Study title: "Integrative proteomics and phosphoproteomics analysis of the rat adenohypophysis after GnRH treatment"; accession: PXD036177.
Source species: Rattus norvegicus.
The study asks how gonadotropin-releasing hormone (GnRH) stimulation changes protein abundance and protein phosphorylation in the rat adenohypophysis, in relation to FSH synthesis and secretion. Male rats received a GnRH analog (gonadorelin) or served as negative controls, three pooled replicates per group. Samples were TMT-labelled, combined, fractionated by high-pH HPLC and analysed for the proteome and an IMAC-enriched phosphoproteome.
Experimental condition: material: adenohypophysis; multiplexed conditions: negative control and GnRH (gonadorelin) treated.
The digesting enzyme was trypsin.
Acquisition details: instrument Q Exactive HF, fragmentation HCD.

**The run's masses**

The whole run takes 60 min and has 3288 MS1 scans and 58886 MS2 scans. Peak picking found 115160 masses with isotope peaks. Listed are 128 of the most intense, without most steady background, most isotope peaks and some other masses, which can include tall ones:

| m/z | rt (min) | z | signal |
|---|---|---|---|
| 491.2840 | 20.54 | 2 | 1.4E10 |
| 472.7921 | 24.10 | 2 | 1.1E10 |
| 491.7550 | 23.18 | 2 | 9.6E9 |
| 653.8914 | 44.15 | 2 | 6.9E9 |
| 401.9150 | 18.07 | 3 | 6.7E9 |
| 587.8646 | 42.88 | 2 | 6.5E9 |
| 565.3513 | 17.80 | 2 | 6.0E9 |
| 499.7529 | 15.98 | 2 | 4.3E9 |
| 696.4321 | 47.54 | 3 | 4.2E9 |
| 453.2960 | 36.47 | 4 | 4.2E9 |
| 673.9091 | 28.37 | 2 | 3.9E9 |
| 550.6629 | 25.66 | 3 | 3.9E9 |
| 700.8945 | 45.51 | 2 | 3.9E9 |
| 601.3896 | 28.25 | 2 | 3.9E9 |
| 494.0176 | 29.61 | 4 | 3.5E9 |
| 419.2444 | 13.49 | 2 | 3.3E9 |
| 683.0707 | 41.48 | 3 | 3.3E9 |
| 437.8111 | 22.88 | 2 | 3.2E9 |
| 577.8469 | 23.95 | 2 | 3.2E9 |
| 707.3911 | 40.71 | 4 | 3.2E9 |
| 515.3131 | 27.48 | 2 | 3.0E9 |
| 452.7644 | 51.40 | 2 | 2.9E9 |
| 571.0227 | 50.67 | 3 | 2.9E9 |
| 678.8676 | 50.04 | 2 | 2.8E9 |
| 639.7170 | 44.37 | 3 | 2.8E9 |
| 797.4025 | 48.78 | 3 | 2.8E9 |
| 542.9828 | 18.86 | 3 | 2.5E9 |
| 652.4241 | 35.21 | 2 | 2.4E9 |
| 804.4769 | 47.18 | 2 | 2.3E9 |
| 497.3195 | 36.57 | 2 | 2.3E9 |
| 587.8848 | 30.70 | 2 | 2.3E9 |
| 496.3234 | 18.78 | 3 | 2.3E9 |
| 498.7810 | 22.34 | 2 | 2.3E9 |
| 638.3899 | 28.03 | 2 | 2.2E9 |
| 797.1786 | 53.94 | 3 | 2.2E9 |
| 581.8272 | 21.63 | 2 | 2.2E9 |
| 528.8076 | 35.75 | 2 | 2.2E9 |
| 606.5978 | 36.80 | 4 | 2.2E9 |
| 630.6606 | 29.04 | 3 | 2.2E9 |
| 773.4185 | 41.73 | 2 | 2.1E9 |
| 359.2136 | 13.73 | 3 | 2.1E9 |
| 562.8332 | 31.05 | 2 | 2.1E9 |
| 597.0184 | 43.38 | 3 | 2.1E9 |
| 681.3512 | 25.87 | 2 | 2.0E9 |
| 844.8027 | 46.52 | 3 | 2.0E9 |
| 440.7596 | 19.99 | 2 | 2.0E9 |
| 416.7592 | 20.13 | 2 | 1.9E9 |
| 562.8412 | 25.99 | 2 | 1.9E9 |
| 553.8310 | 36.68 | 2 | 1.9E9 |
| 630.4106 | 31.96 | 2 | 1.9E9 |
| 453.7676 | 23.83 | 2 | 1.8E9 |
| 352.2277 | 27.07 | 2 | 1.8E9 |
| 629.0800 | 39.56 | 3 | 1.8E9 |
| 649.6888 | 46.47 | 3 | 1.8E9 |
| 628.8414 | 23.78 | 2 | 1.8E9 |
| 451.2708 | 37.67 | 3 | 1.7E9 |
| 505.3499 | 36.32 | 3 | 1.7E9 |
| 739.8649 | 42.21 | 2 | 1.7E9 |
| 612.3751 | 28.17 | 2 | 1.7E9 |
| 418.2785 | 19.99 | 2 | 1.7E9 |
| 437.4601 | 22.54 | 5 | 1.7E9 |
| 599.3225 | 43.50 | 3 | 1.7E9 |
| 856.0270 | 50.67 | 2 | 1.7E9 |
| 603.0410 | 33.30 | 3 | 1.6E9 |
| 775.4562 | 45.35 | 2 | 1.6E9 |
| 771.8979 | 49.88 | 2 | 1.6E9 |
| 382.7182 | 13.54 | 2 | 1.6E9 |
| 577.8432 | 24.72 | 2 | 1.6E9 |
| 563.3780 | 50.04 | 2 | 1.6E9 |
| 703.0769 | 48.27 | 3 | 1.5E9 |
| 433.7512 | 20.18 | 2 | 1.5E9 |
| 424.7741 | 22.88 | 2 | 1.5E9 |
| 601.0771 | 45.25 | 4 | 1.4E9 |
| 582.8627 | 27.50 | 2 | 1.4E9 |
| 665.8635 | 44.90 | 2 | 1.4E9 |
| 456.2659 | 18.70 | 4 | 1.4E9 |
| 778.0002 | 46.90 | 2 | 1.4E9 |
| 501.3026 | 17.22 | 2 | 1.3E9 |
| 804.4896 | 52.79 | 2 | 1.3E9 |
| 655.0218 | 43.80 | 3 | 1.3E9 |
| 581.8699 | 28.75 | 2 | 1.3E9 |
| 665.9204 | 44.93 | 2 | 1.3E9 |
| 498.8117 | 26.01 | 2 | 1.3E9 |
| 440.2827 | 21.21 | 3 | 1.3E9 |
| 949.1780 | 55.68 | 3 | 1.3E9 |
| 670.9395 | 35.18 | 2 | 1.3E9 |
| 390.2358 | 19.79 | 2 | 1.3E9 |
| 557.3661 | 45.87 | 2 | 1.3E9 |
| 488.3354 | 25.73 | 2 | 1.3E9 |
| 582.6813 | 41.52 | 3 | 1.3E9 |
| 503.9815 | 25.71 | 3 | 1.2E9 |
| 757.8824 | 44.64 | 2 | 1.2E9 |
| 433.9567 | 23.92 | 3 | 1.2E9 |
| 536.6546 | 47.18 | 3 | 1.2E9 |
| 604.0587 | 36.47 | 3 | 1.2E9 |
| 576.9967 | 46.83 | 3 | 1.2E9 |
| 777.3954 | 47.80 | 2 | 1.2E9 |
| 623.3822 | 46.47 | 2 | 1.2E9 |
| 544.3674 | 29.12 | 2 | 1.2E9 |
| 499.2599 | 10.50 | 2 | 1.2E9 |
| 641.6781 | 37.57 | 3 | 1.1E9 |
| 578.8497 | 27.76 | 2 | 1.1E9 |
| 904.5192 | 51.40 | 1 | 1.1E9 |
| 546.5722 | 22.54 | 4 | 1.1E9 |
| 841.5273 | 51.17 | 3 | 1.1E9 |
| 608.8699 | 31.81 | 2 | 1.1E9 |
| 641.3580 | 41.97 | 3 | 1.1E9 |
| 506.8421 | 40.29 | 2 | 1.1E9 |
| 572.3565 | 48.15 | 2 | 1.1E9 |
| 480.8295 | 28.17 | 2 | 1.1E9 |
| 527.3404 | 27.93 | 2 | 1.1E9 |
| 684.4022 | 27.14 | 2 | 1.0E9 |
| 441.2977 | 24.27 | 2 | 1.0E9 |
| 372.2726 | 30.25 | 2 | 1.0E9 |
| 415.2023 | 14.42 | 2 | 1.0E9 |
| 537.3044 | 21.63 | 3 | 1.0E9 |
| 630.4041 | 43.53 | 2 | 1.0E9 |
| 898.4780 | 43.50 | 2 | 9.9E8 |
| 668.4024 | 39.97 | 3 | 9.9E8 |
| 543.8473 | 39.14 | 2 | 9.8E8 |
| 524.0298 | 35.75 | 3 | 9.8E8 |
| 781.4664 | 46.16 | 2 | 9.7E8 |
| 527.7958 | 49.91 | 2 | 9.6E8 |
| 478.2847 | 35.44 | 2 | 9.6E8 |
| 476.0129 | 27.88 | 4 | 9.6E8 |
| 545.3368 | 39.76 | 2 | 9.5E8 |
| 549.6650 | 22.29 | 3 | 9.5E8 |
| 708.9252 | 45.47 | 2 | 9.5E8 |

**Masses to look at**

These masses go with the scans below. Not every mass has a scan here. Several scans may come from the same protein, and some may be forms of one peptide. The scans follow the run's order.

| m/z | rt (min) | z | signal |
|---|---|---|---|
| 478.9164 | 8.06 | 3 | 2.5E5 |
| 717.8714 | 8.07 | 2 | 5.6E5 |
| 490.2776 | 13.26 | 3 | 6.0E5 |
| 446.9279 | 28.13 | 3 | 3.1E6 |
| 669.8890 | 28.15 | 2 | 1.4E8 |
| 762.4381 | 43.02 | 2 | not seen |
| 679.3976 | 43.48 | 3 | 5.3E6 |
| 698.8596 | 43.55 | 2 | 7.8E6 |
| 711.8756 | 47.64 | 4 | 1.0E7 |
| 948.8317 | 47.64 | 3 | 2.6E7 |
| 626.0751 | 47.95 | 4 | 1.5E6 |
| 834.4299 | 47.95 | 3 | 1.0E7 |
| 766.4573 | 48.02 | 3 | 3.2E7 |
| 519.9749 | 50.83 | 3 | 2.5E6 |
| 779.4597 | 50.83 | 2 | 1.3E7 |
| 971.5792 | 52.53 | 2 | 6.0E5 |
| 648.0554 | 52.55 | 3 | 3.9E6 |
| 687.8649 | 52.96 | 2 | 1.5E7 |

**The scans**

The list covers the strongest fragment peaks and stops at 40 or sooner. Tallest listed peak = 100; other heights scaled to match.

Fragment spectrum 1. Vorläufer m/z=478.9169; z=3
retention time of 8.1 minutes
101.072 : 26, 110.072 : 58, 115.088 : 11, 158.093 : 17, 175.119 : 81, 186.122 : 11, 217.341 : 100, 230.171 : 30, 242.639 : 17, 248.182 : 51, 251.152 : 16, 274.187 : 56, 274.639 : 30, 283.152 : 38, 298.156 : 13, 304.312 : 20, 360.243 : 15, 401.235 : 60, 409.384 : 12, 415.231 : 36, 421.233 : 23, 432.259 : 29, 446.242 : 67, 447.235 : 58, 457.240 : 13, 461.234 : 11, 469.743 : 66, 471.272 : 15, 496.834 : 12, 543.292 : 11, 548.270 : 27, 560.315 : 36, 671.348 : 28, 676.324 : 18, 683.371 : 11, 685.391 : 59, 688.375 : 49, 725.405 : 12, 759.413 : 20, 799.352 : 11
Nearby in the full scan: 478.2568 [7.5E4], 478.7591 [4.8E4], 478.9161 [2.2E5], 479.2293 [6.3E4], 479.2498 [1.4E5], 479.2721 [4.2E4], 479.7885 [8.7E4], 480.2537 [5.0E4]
Marked peaks:
175.119  y1 +R
274.187  y2 +V
432.259  y4 +SA
560.315  y5 +Q
688.375  y6 +Q
759.413  y7 +A
401.235  b2 +[TMT6plex]-GN
548.270  b3 +M[Oxidation]
676.324  b4 +Q
158.093  y1-NH3
415.231  y4-NH3
543.292  y5-NH3
671.348  y6-NH3
683.371  b5-CH4SO
101.072  Imm-Q
230.171  intact tag
Peptide candidates:
* [TMT6plex]-GNM[Oxidation]QAQQSAVR 0.99
Source protein: Peter pan homolog (Ppan, Q5FVQ2)

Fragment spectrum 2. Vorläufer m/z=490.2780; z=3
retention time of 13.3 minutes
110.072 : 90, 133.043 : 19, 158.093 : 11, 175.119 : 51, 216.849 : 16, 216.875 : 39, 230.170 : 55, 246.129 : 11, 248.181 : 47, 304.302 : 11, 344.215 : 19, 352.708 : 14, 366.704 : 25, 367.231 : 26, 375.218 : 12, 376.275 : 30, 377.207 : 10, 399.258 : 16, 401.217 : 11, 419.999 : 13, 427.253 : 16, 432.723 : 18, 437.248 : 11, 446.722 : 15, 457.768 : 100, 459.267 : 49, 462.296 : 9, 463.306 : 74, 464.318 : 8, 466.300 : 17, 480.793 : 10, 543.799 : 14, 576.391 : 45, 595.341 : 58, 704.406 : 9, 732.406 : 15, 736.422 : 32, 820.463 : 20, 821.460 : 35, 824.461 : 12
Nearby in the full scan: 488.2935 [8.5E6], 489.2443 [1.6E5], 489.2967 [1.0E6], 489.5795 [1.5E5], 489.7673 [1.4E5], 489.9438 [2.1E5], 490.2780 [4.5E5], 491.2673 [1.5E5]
Marked peaks:
376.275  y1 +K[TMT6plex]
463.306  y2 +S
576.391  y3 +L
736.422  y4 +C[Carbamidomethyl]
437.248  y5++ +H
367.231  b1 +[TMT6plex]-H
466.300  b2 +V
595.341  b3 +E
732.406  b4 +H
366.704  b4++
446.722  b5++ +C[Carbamidomethyl]
704.406  a4
110.072  Imm-H
133.043  Imm-C(cam)
230.170  intact tag
Peptide candidates:
* [TMT6plex]-HVEHC[Carbamidomethyl]LSK[TMT6plex] at M+1 0.99
Source protein: E3 ubiquitin-protein ligase RNF220 (rCG_50443, A6JZD5)

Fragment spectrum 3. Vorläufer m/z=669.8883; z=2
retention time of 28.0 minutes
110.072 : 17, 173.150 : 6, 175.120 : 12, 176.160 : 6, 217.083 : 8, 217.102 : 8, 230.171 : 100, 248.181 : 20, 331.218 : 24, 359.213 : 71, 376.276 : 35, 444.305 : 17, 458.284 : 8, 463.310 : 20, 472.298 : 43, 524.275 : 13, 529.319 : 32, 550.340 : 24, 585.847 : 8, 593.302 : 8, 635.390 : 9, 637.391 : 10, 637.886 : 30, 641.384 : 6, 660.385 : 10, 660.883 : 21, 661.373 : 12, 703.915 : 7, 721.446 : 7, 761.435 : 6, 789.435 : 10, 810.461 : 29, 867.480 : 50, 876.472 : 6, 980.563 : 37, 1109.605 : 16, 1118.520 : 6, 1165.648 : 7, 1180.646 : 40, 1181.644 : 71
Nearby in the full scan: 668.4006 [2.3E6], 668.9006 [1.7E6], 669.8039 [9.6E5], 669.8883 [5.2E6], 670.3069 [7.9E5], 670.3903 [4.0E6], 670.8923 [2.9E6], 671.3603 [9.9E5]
Marked peaks:
376.276  y1 +K[TMT6plex]
463.310  y2 +S
550.340  y3 +S
810.461  y5 +PY
867.480  y6 +G
980.563  y7 +L
359.213  b1 +[TMT6plex]-E
472.298  b2 +L
529.319  b3 +G
789.435  b5 +PY
876.472  b6 +S
331.218  a1
444.305  a2
761.435  a5
660.883  prec-H2O++
661.373  prec-NH3++
230.171  intact tag
Peptide candidates:
* [TMT6plex]-ELGPYSSK[TMT6plex] 0.99
Source protein: Calpain-2 catalytic subunit (Capn2, Q07009)

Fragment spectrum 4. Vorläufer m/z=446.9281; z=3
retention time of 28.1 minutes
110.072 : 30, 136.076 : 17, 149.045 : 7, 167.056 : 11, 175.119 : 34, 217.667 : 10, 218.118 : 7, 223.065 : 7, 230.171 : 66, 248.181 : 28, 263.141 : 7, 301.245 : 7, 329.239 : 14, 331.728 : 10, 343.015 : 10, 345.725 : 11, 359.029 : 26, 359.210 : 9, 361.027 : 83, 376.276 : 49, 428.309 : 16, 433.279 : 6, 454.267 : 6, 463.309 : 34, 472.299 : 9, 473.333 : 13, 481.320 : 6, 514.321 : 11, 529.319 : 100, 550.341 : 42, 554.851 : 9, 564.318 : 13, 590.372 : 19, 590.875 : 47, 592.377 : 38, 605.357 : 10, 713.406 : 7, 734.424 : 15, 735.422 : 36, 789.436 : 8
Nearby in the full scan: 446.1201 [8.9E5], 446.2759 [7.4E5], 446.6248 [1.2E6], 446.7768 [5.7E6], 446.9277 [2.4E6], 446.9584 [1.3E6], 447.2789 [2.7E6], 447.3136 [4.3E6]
Same neutral mass as scan 3, at another charge and at about the same time. Shared peaks include that scan's b1, b2, b3, b5, y1, y2 and y3.
Marked peaks:
376.276  y1 +K[TMT6plex]
463.309  y2 +S
550.341  y3 +S
713.406  y4 +Y
359.210  b1 +[TMT6plex]-E
472.299  b2 +L
529.319  b3 +G
789.436  b5 +PY
136.076  Imm-Y
230.171  intact tag
Peptide candidates:
* [TMT6plex]-ELGPYSSK[TMT6plex] 0.99
Source protein: Calpain-2 catalytic subunit (Capn2, Q07009)

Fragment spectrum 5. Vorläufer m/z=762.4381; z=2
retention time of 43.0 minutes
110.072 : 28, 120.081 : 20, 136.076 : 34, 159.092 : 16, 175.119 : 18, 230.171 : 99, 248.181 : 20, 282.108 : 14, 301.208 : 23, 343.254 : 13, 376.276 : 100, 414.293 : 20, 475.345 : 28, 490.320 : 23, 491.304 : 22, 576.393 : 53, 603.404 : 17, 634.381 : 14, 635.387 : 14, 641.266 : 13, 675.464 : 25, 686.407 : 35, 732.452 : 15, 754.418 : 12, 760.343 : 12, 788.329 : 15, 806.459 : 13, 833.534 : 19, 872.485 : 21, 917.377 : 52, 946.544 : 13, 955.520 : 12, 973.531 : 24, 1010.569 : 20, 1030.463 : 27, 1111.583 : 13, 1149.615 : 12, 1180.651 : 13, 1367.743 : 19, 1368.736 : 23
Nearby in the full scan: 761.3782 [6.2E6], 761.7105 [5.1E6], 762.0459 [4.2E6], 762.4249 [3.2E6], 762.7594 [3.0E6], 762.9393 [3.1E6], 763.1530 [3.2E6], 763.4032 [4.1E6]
Marked peaks: -
Peptide candidates: no reliable match

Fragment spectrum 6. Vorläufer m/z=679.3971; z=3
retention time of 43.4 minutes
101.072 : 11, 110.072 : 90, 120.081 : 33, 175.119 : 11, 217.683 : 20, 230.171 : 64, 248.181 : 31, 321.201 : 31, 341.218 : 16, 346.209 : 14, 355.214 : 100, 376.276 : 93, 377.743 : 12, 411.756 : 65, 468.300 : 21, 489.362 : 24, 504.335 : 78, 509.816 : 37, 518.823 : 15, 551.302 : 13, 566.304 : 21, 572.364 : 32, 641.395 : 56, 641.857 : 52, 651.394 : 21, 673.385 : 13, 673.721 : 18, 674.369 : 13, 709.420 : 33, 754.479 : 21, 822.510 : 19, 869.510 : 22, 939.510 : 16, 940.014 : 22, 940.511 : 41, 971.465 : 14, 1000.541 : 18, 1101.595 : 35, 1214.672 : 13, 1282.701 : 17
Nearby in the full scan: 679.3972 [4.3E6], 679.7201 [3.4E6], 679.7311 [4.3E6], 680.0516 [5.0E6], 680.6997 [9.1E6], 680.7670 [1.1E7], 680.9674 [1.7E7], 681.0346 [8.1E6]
Marked peaks:
376.276  y1 +K[TMT6plex]
504.335  y2 +Q
641.395  y3 +H
321.201  y3++
754.479  y4 +L
377.743  y4++
869.510  y5 +D
1000.541  y6 +M
1101.595  y7 +T
551.302  y7++
1214.672  y8 +I
572.364  b4
709.420  b5 +H
355.214  b5++
822.510  b6 +L
411.756  b6++
468.300  b7++ +I
518.823  b8++ +T
1282.701  b10 +MD
641.857  b10++
346.209  b5-H2O++
509.816  b8-H2O++
673.721  prec-NH3+++
101.072  Imm-Q
110.072  Imm-H
230.171  intact tag
Peptide candidates:
* [TMT6plex]-AGLTHLITMDLHQK[TMT6plex] 0.55
* [TMT6plex]-AGLTHIITMDLHQK[TMT6plex] 0.40
Source protein: Phosphoribosyl pyrophosphate synthase-associated protein 2 (Prpsap2, O08618) (or a close relative)

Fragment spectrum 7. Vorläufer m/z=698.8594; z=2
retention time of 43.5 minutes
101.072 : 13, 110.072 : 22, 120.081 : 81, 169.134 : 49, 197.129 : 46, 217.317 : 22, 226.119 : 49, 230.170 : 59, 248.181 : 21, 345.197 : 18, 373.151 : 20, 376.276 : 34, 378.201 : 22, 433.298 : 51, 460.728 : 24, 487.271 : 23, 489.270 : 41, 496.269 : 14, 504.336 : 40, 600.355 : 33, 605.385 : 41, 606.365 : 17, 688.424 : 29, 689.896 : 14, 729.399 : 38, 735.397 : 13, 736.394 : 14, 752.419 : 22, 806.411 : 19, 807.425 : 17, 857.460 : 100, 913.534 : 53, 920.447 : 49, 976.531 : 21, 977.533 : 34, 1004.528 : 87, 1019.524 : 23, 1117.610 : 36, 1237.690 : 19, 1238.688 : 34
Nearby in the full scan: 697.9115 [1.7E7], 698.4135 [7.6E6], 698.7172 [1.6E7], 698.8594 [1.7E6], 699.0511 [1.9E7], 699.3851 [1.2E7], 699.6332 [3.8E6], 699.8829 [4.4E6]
Marked peaks:
378.201  y3 +PVY
496.269  b2 +[TMT6plex]-HE
806.411  b4 +YF
920.447  b5 +N
460.728  b5++
1019.524  b6 +V
110.072  Imm-H
120.081  Imm-F
230.170  intact tag
Peptide candidates:
* [TMT6plex]-HEYFNVPVY 0.95
Source protein: AP complex subunit sigma (Ap1s2, A0ABK0KYW8)
Further peaks fit a co-eluting peptide: [TMT6plex]-EQIEQFIPQM[Oxidation]TAGK[TMT6plex] [z=3] - y1 376.276, y2 433.298, b2 487.271, y3 504.336, b3 600.355, y4 605.385, b4 729.399, y5 752.419, b5 857.460, y7 977.533, b6 1004.528, b7 1117.610, y9 1237.690

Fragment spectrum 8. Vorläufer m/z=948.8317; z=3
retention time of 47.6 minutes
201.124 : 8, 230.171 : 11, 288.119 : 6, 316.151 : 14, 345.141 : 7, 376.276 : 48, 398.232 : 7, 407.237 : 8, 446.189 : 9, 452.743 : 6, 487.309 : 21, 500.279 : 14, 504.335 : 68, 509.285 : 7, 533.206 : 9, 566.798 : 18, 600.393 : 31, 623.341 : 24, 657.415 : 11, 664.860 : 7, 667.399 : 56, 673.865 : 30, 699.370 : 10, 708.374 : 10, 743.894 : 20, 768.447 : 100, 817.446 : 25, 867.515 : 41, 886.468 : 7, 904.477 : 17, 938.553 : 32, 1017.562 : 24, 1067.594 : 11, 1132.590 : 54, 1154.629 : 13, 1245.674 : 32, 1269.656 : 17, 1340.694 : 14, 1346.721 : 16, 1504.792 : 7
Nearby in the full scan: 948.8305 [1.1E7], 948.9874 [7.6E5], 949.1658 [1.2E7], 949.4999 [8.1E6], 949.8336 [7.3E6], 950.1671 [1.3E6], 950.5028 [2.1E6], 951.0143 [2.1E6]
Marked peaks:
376.276  y1 +K[TMT6plex]
504.335  y2 +Q
667.399  y3 +Y
768.447  y4 +T
867.515  y5 +V
938.553  y6 +A
1067.594  y7 +E
1154.629  y8 +S
1269.656  y9 +D
1340.694  y10 +A
487.309  b3 +[TMT6plex]-GSL
600.393  b4 +L
657.415  b5 +G
817.446  b6 +C[Carbamidomethyl]
904.477  b7 +S
1017.562  b8 +I
1132.590  b9 +D
1245.674  b10 +I
1346.721  b11 +T
1504.792  b13 +SA
886.468  b7-H2O
201.124  int(SL)
288.119  int(SEA)
316.151  int(SID)
345.141  int(SAAD)
230.171  intact tag
Peptide candidates:
* [TMT6plex]-GSLLGC[Carbamidomethyl]SIDITSAADSEAVTYQK[TMT6plex] 0.99
Source protein: Calpain-2 catalytic subunit (Capn2, Q07009)

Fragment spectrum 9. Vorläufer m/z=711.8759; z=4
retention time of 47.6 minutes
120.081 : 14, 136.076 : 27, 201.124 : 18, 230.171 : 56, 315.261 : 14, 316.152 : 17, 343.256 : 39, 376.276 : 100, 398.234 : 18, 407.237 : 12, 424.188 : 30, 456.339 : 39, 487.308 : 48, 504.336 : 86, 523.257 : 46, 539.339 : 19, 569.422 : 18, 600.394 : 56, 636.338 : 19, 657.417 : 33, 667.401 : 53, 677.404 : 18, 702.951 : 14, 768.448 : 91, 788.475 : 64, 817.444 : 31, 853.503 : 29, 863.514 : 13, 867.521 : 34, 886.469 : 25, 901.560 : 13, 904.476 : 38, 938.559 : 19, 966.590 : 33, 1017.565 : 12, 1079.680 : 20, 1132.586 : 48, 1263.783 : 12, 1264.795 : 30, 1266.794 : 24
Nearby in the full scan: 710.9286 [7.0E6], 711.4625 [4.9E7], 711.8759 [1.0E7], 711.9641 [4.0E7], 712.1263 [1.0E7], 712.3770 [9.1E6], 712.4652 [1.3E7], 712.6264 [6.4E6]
Same neutral mass as scan 8, at another charge and at about the same time. Shared peaks include scan 8's b8, b9, y1, y2, y3, y4, y5 and y6.
Marked peaks:
376.276  y1 +K[TMT6plex]
504.336  y2 +Q
667.401  y3 +Y
768.448  y4 +T
867.521  y5 +V
938.559  y6 +A
487.308  b3 +[TMT6plex]-GSL
600.394  b4 +L
657.417  b5 +G
817.444  b6 +C[Carbamidomethyl]
904.476  b7 +S
1017.565  b8 +I
1132.586  b9 +D
886.469  b7-H2O
201.124  int(SL)
316.152  int(SID)
136.076  Imm-Y
230.171  intact tag
Peptide candidates:
* [TMT6plex]-GSLLGC[Carbamidomethyl]SIDITSAADSEAVTYQK[TMT6plex] 0.99
Source protein: Calpain-2 catalytic subunit (Capn2, Q07009)

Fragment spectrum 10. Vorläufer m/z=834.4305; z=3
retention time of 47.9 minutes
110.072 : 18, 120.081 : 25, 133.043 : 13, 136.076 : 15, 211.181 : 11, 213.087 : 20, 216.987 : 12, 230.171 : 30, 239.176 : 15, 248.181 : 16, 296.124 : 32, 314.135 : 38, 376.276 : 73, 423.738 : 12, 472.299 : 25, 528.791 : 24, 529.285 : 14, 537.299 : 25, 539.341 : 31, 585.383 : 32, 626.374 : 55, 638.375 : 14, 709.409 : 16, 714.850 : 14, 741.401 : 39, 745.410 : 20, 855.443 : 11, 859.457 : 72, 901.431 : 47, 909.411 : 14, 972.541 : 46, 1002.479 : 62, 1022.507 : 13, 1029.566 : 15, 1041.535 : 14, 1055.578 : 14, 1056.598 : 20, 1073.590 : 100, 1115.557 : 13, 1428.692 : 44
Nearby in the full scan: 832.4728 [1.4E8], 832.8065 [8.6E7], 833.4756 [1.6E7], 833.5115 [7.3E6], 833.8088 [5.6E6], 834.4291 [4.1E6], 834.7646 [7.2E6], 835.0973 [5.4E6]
Marked peaks:
376.276  y1 +K[TMT6plex]
539.341  y2 +Y
626.374  y3 +S
741.401  y4 +D
901.431  y5 +C[Carbamidomethyl]
1002.479  y6 +T
1115.557  y7 +L
1428.692  y10 +PDT
714.850  y10++
472.299  b2 +[TMT6plex]-LE
585.383  b3 +I
745.410  b4 +C[Carbamidomethyl]
859.457  b5 +N
972.541  b6 +L
1073.590  b7 +T
1055.578  b7-H2O
213.087  int(PD)
296.124  int(TPD-H2O)
314.135  int(TPD)
133.043  Imm-C(cam)
136.076  Imm-Y
230.171  intact tag
Peptide candidates:
* [TMT6plex]-LEIC[Carbamidomethyl]NLTPDTLTC[Carbamidomethyl]DSYK[TMT6plex] 0.99
Source protein: Calpain-2 catalytic subunit (Capn2, Q07009)

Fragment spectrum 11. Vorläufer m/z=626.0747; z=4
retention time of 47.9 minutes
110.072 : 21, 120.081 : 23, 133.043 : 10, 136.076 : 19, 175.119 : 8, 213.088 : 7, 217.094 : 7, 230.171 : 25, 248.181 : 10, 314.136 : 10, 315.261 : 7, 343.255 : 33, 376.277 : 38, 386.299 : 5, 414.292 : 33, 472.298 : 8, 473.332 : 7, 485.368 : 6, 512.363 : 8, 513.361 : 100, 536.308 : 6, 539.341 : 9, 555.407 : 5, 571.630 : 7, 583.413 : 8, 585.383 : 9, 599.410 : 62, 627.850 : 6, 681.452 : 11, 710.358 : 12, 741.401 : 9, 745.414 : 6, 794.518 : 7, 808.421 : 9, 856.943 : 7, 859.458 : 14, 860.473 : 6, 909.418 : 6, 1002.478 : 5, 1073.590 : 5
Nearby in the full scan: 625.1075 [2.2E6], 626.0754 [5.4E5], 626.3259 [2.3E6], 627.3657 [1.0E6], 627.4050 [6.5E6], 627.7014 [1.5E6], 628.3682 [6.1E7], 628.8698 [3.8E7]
Same neutral mass as scan 10, at another charge and at about the same time. Shared peaks include scan 10's b3, b4, b5, b7, y1, y2, y4 and y6.
Marked peaks:
376.277  y1 +K[TMT6plex]
539.341  y2 +Y
741.401  y4 +DS
1002.478  y6 +TC[Carbamidomethyl]
343.255  b1 +[TMT6plex]-L
472.298  b2 +E
585.383  b3 +I
745.414  b4 +C[Carbamidomethyl]
859.458  b5 +N
1073.590  b7 +LT
315.261  a1
314.136  int(TPD)
133.043  Imm-C(cam)
136.076  Imm-Y
230.171  intact tag
Peptide candidates:
* [TMT6plex]-LEIC[Carbamidomethyl]NLTPDTLTC[Carbamidomethyl]DSYK[TMT6plex] 0.99
Source protein: Calpain-2 catalytic subunit (Capn2, Q07009)

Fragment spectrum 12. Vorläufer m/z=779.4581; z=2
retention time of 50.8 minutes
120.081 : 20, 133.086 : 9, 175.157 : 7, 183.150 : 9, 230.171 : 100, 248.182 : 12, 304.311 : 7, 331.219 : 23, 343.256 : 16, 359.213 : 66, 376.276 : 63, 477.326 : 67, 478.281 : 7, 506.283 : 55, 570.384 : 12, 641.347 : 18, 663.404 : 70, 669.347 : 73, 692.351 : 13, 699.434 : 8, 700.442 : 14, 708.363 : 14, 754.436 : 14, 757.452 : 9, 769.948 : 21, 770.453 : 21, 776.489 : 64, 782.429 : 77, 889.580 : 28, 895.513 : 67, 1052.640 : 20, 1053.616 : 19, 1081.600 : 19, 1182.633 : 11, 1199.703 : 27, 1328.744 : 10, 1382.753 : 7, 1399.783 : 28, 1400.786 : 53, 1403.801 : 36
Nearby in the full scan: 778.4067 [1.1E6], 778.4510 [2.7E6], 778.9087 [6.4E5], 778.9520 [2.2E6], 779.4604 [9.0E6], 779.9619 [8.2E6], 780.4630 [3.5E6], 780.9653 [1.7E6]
Marked peaks:
376.276  y1 +K[TMT6plex]
477.326  y2 +T
663.404  y3 +W
776.489  y4 +L
889.580  y5 +I
1052.640  y6 +Y
1199.703  y7 +F
359.213  b1 +[TMT6plex]-E
506.283  b2 +F
669.347  b3 +Y
782.429  b4 +I
895.513  b5 +L
1081.600  b6 +W
1182.633  b7 +T
331.219  a1
478.281  a2
641.347  a3
754.436  a4
770.453  prec-H2O++
120.081  Imm-F
230.171  intact tag
Peptide candidates:
* [TMT6plex]-EFYILWTK[TMT6plex] 0.99
Source protein: Calpain-2 catalytic subunit (Capn2, Q07009)

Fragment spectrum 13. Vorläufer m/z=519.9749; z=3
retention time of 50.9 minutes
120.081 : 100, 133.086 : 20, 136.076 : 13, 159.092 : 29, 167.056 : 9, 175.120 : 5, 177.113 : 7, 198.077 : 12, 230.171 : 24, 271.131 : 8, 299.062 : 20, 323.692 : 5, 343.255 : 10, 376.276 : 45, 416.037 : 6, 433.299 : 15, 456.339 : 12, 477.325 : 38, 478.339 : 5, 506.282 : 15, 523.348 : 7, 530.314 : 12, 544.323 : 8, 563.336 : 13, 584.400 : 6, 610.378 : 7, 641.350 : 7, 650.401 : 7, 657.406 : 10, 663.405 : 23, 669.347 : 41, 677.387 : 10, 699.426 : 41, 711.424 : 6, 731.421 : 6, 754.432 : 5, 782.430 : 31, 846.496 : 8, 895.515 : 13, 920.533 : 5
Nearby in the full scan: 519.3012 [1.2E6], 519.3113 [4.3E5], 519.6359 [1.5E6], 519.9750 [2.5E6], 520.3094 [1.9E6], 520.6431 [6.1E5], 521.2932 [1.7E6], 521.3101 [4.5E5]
Same neutral mass as scan 12, in a different charge state and at about the same time. Shared peaks include that scan's b2, b3, b4, b5, y1, y2 and y3.
Marked peaks:
376.276  y1 +K[TMT6plex]
477.325  y2 +T
663.405  y3 +W
506.282  b2 +[TMT6plex]-EF
669.347  b3 +Y
782.430  b4 +I
895.515  b5 +L
323.692  y3-NH3++
641.350  a3
754.432  a4
120.081  Imm-F
136.076  Imm-Y
159.092  Imm-W
230.171  intact tag
Peptide candidates:
* [TMT6plex]-EFYILWTK[TMT6plex] 0.99
Source protein: Calpain-2 catalytic subunit (Capn2, Q07009)

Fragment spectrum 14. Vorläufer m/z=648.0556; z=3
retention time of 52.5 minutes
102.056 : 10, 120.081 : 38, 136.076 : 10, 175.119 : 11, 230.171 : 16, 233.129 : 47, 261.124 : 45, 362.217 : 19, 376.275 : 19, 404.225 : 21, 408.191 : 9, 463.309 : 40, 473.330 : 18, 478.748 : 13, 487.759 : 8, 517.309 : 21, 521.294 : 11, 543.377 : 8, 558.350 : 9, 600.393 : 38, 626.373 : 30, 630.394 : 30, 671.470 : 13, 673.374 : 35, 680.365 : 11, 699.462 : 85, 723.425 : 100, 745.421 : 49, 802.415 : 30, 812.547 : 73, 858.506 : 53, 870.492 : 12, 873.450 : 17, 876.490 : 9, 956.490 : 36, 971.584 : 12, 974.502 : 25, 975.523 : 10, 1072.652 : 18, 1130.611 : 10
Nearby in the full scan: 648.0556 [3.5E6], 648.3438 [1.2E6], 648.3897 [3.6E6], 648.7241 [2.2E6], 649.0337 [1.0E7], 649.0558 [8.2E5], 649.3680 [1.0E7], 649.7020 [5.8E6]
Marked peaks:
376.275  y1 +K[TMT6plex]
463.309  y2 +S
626.373  y3 +Y
723.425  y4 +P
362.217  y4++
870.492  y5 +F
1130.611  y7 +PY
543.377  b3 +[TMT6plex]-SII
600.393  b4 +G
699.462  b5 +V
812.547  b6 +I
671.470  a5
971.584  prec++
233.129  int(PY-CO)
261.124  int(PY)
408.191  int(PYF)
120.081  Imm-F
136.076  Imm-Y
230.171  intact tag
Peptide candidates:
* [TMT6plex]-SIIGVIPYFPYSK[TMT6plex] 0.99
Source protein: Phosphoribosyl pyrophosphate synthase-associated protein 2 (Prpsap2, O08618)
Further peaks fit a co-eluting peptide: [TMT6plex]-GIGTDEATIIDIITQR [z=3] - y1 175.119, y3 404.225, y4 517.309, b4 558.350, y5 630.394, b5 673.374, y6 745.421, b6 802.415, y7 858.506, b7 873.450, b8 974.502

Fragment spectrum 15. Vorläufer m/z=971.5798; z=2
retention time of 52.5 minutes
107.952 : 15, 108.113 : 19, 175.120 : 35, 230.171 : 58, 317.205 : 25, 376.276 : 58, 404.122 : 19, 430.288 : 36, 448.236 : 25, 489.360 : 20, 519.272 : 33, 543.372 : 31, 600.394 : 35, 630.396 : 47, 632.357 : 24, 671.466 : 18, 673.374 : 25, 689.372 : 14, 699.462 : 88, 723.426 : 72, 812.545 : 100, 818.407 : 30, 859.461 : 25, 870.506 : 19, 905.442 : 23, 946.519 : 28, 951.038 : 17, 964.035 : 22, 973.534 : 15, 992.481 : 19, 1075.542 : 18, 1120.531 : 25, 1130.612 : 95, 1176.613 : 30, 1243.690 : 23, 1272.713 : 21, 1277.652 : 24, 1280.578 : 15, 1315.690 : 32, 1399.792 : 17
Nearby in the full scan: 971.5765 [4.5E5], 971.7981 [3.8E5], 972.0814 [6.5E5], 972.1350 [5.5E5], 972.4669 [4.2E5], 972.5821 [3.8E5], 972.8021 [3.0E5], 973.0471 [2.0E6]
The same neutral mass as scan 14, at another charge and at about the same time. The peaks in common include scan 14's b3, b4, b5, b6, y1, y4, y5 and y7.
Marked peaks:
376.276  y1 +K[TMT6plex]
723.426  y4 +PYS
870.506  y5 +F
1130.612  y7 +PY
1243.690  y8 +I
1399.792  y10 +GV
317.205  b1 +[TMT6plex]-S
430.288  b2 +I
543.372  b3 +I
600.394  b4 +G
699.462  b5 +V
812.545  b6 +I
671.466  a5
230.171  intact tag
Peptide candidates:
* [TMT6plex]-SIIGVIPYFPYSK[TMT6plex] 0.99
Source protein: Phosphoribosyl pyrophosphate synthase-associated protein 2 (Prpsap2, O08618)

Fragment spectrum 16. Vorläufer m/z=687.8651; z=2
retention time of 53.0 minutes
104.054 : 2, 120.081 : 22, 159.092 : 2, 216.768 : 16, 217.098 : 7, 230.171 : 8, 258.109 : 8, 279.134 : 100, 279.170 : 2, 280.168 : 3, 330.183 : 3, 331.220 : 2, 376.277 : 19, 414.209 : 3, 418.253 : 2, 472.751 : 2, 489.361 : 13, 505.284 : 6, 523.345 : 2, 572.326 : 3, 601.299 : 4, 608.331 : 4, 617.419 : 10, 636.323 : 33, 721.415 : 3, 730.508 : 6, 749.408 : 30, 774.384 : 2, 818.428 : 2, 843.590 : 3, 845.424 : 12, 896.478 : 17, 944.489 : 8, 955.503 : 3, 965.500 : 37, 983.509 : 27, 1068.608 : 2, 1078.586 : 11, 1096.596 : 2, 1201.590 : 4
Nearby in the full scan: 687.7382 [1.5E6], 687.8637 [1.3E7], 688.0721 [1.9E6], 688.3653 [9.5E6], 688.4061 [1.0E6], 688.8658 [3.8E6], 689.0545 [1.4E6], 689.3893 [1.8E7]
Marked peaks:
279.134  y2 +PY
331.220  b1 +[TMT6plex]-T
418.253  b2 +S
505.284  b3 +S
636.323  b4 +M
749.408  b5 +I
896.478  b6 +F
983.509  b7 +S
1096.596  b8 +I
965.500  b7-H2O
1078.586  b8-H2O
608.331  a4
721.415  a5
104.054  Imm-M
120.081  Imm-F
230.171  intact tag
Peptide candidates:
* [TMT6plex]-TSSMIFSIPY 0.99
Source protein: Oxaloacetate tautomerase FAHD1, mitochondrial (Fahd1, Q6AYQ8)

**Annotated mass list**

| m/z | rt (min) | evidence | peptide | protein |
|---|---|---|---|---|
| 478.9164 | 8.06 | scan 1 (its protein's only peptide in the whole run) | [TMT6plex]-GNM[Oxidation]QAQQSAVR | Ppan (rests on one peptide) |
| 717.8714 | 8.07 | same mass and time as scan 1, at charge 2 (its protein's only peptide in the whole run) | [TMT6plex]-GNM[Oxidation]QAQQSAVR | Ppan (rests on one peptide) |
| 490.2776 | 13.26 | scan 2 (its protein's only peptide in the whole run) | [TMT6plex]-HVEHC[Carbamidomethyl]LSK[TMT6plex] at M+1 | E3 ubiquitin-protein ligase RNF220 (A6JZD5) (rests on one peptide) |
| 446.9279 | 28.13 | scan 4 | [TMT6plex]-ELGPYSSK[TMT6plex] | Capn2 |
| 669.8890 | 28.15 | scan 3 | [TMT6plex]-ELGPYSSK[TMT6plex] | Capn2 |
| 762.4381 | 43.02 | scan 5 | unknown | - |
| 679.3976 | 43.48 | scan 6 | [TMT6plex]-AGLTHLITMDLHQK[TMT6plex] (I or L uncertain) | Prpsap2 (or a close relative) |
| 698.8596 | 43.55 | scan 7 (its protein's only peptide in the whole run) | [TMT6plex]-HEYFNVPVY | Ap1s2 (rests on one peptide) |
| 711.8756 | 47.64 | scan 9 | [TMT6plex]-GSLLGC[Carbamidomethyl]SIDITSAADSEAVTYQK[TMT6plex] | Capn2 |
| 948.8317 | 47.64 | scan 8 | [TMT6plex]-GSLLGC[Carbamidomethyl]SIDITSAADSEAVTYQK[TMT6plex] | Capn2 |
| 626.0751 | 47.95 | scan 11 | [TMT6plex]-LEIC[Carbamidomethyl]NLTPDTLTC[Carbamidomethyl]DSYK[TMT6plex] | Capn2 |
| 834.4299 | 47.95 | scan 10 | [TMT6plex]-LEIC[Carbamidomethyl]NLTPDTLTC[Carbamidomethyl]DSYK[TMT6plex] | Capn2 |
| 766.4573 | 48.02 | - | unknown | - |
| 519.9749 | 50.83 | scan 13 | [TMT6plex]-EFYILWTK[TMT6plex] | Capn2 |
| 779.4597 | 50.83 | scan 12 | [TMT6plex]-EFYILWTK[TMT6plex] | Capn2 |
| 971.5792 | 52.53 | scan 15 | [TMT6plex]-SIIGVIPYFPYSK[TMT6plex] | Prpsap2 |
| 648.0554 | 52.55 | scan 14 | [TMT6plex]-SIIGVIPYFPYSK[TMT6plex] | Prpsap2 |
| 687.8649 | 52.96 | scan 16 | [TMT6plex]-TSSMIFSIPY | Fahd1 |

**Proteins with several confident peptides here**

- Scans 3, 4, 8, 9, 10, 11, 12 and 13: 4 peptides of Calpain-2 catalytic subunit (Capn2, Q07009). These scans cover residues 62-69, 235-257, 338-354 and 596-603 of its 700 residues.
- Scans 6, 14 and 15: 2 peptides of Phosphoribosyl pyrophosphate synthase-associated protein 2 (Prpsap2, O08618). These scans cover residues 103-115 and 137-150 of its 369 residues. 1 of the peptides could also come from a close relative.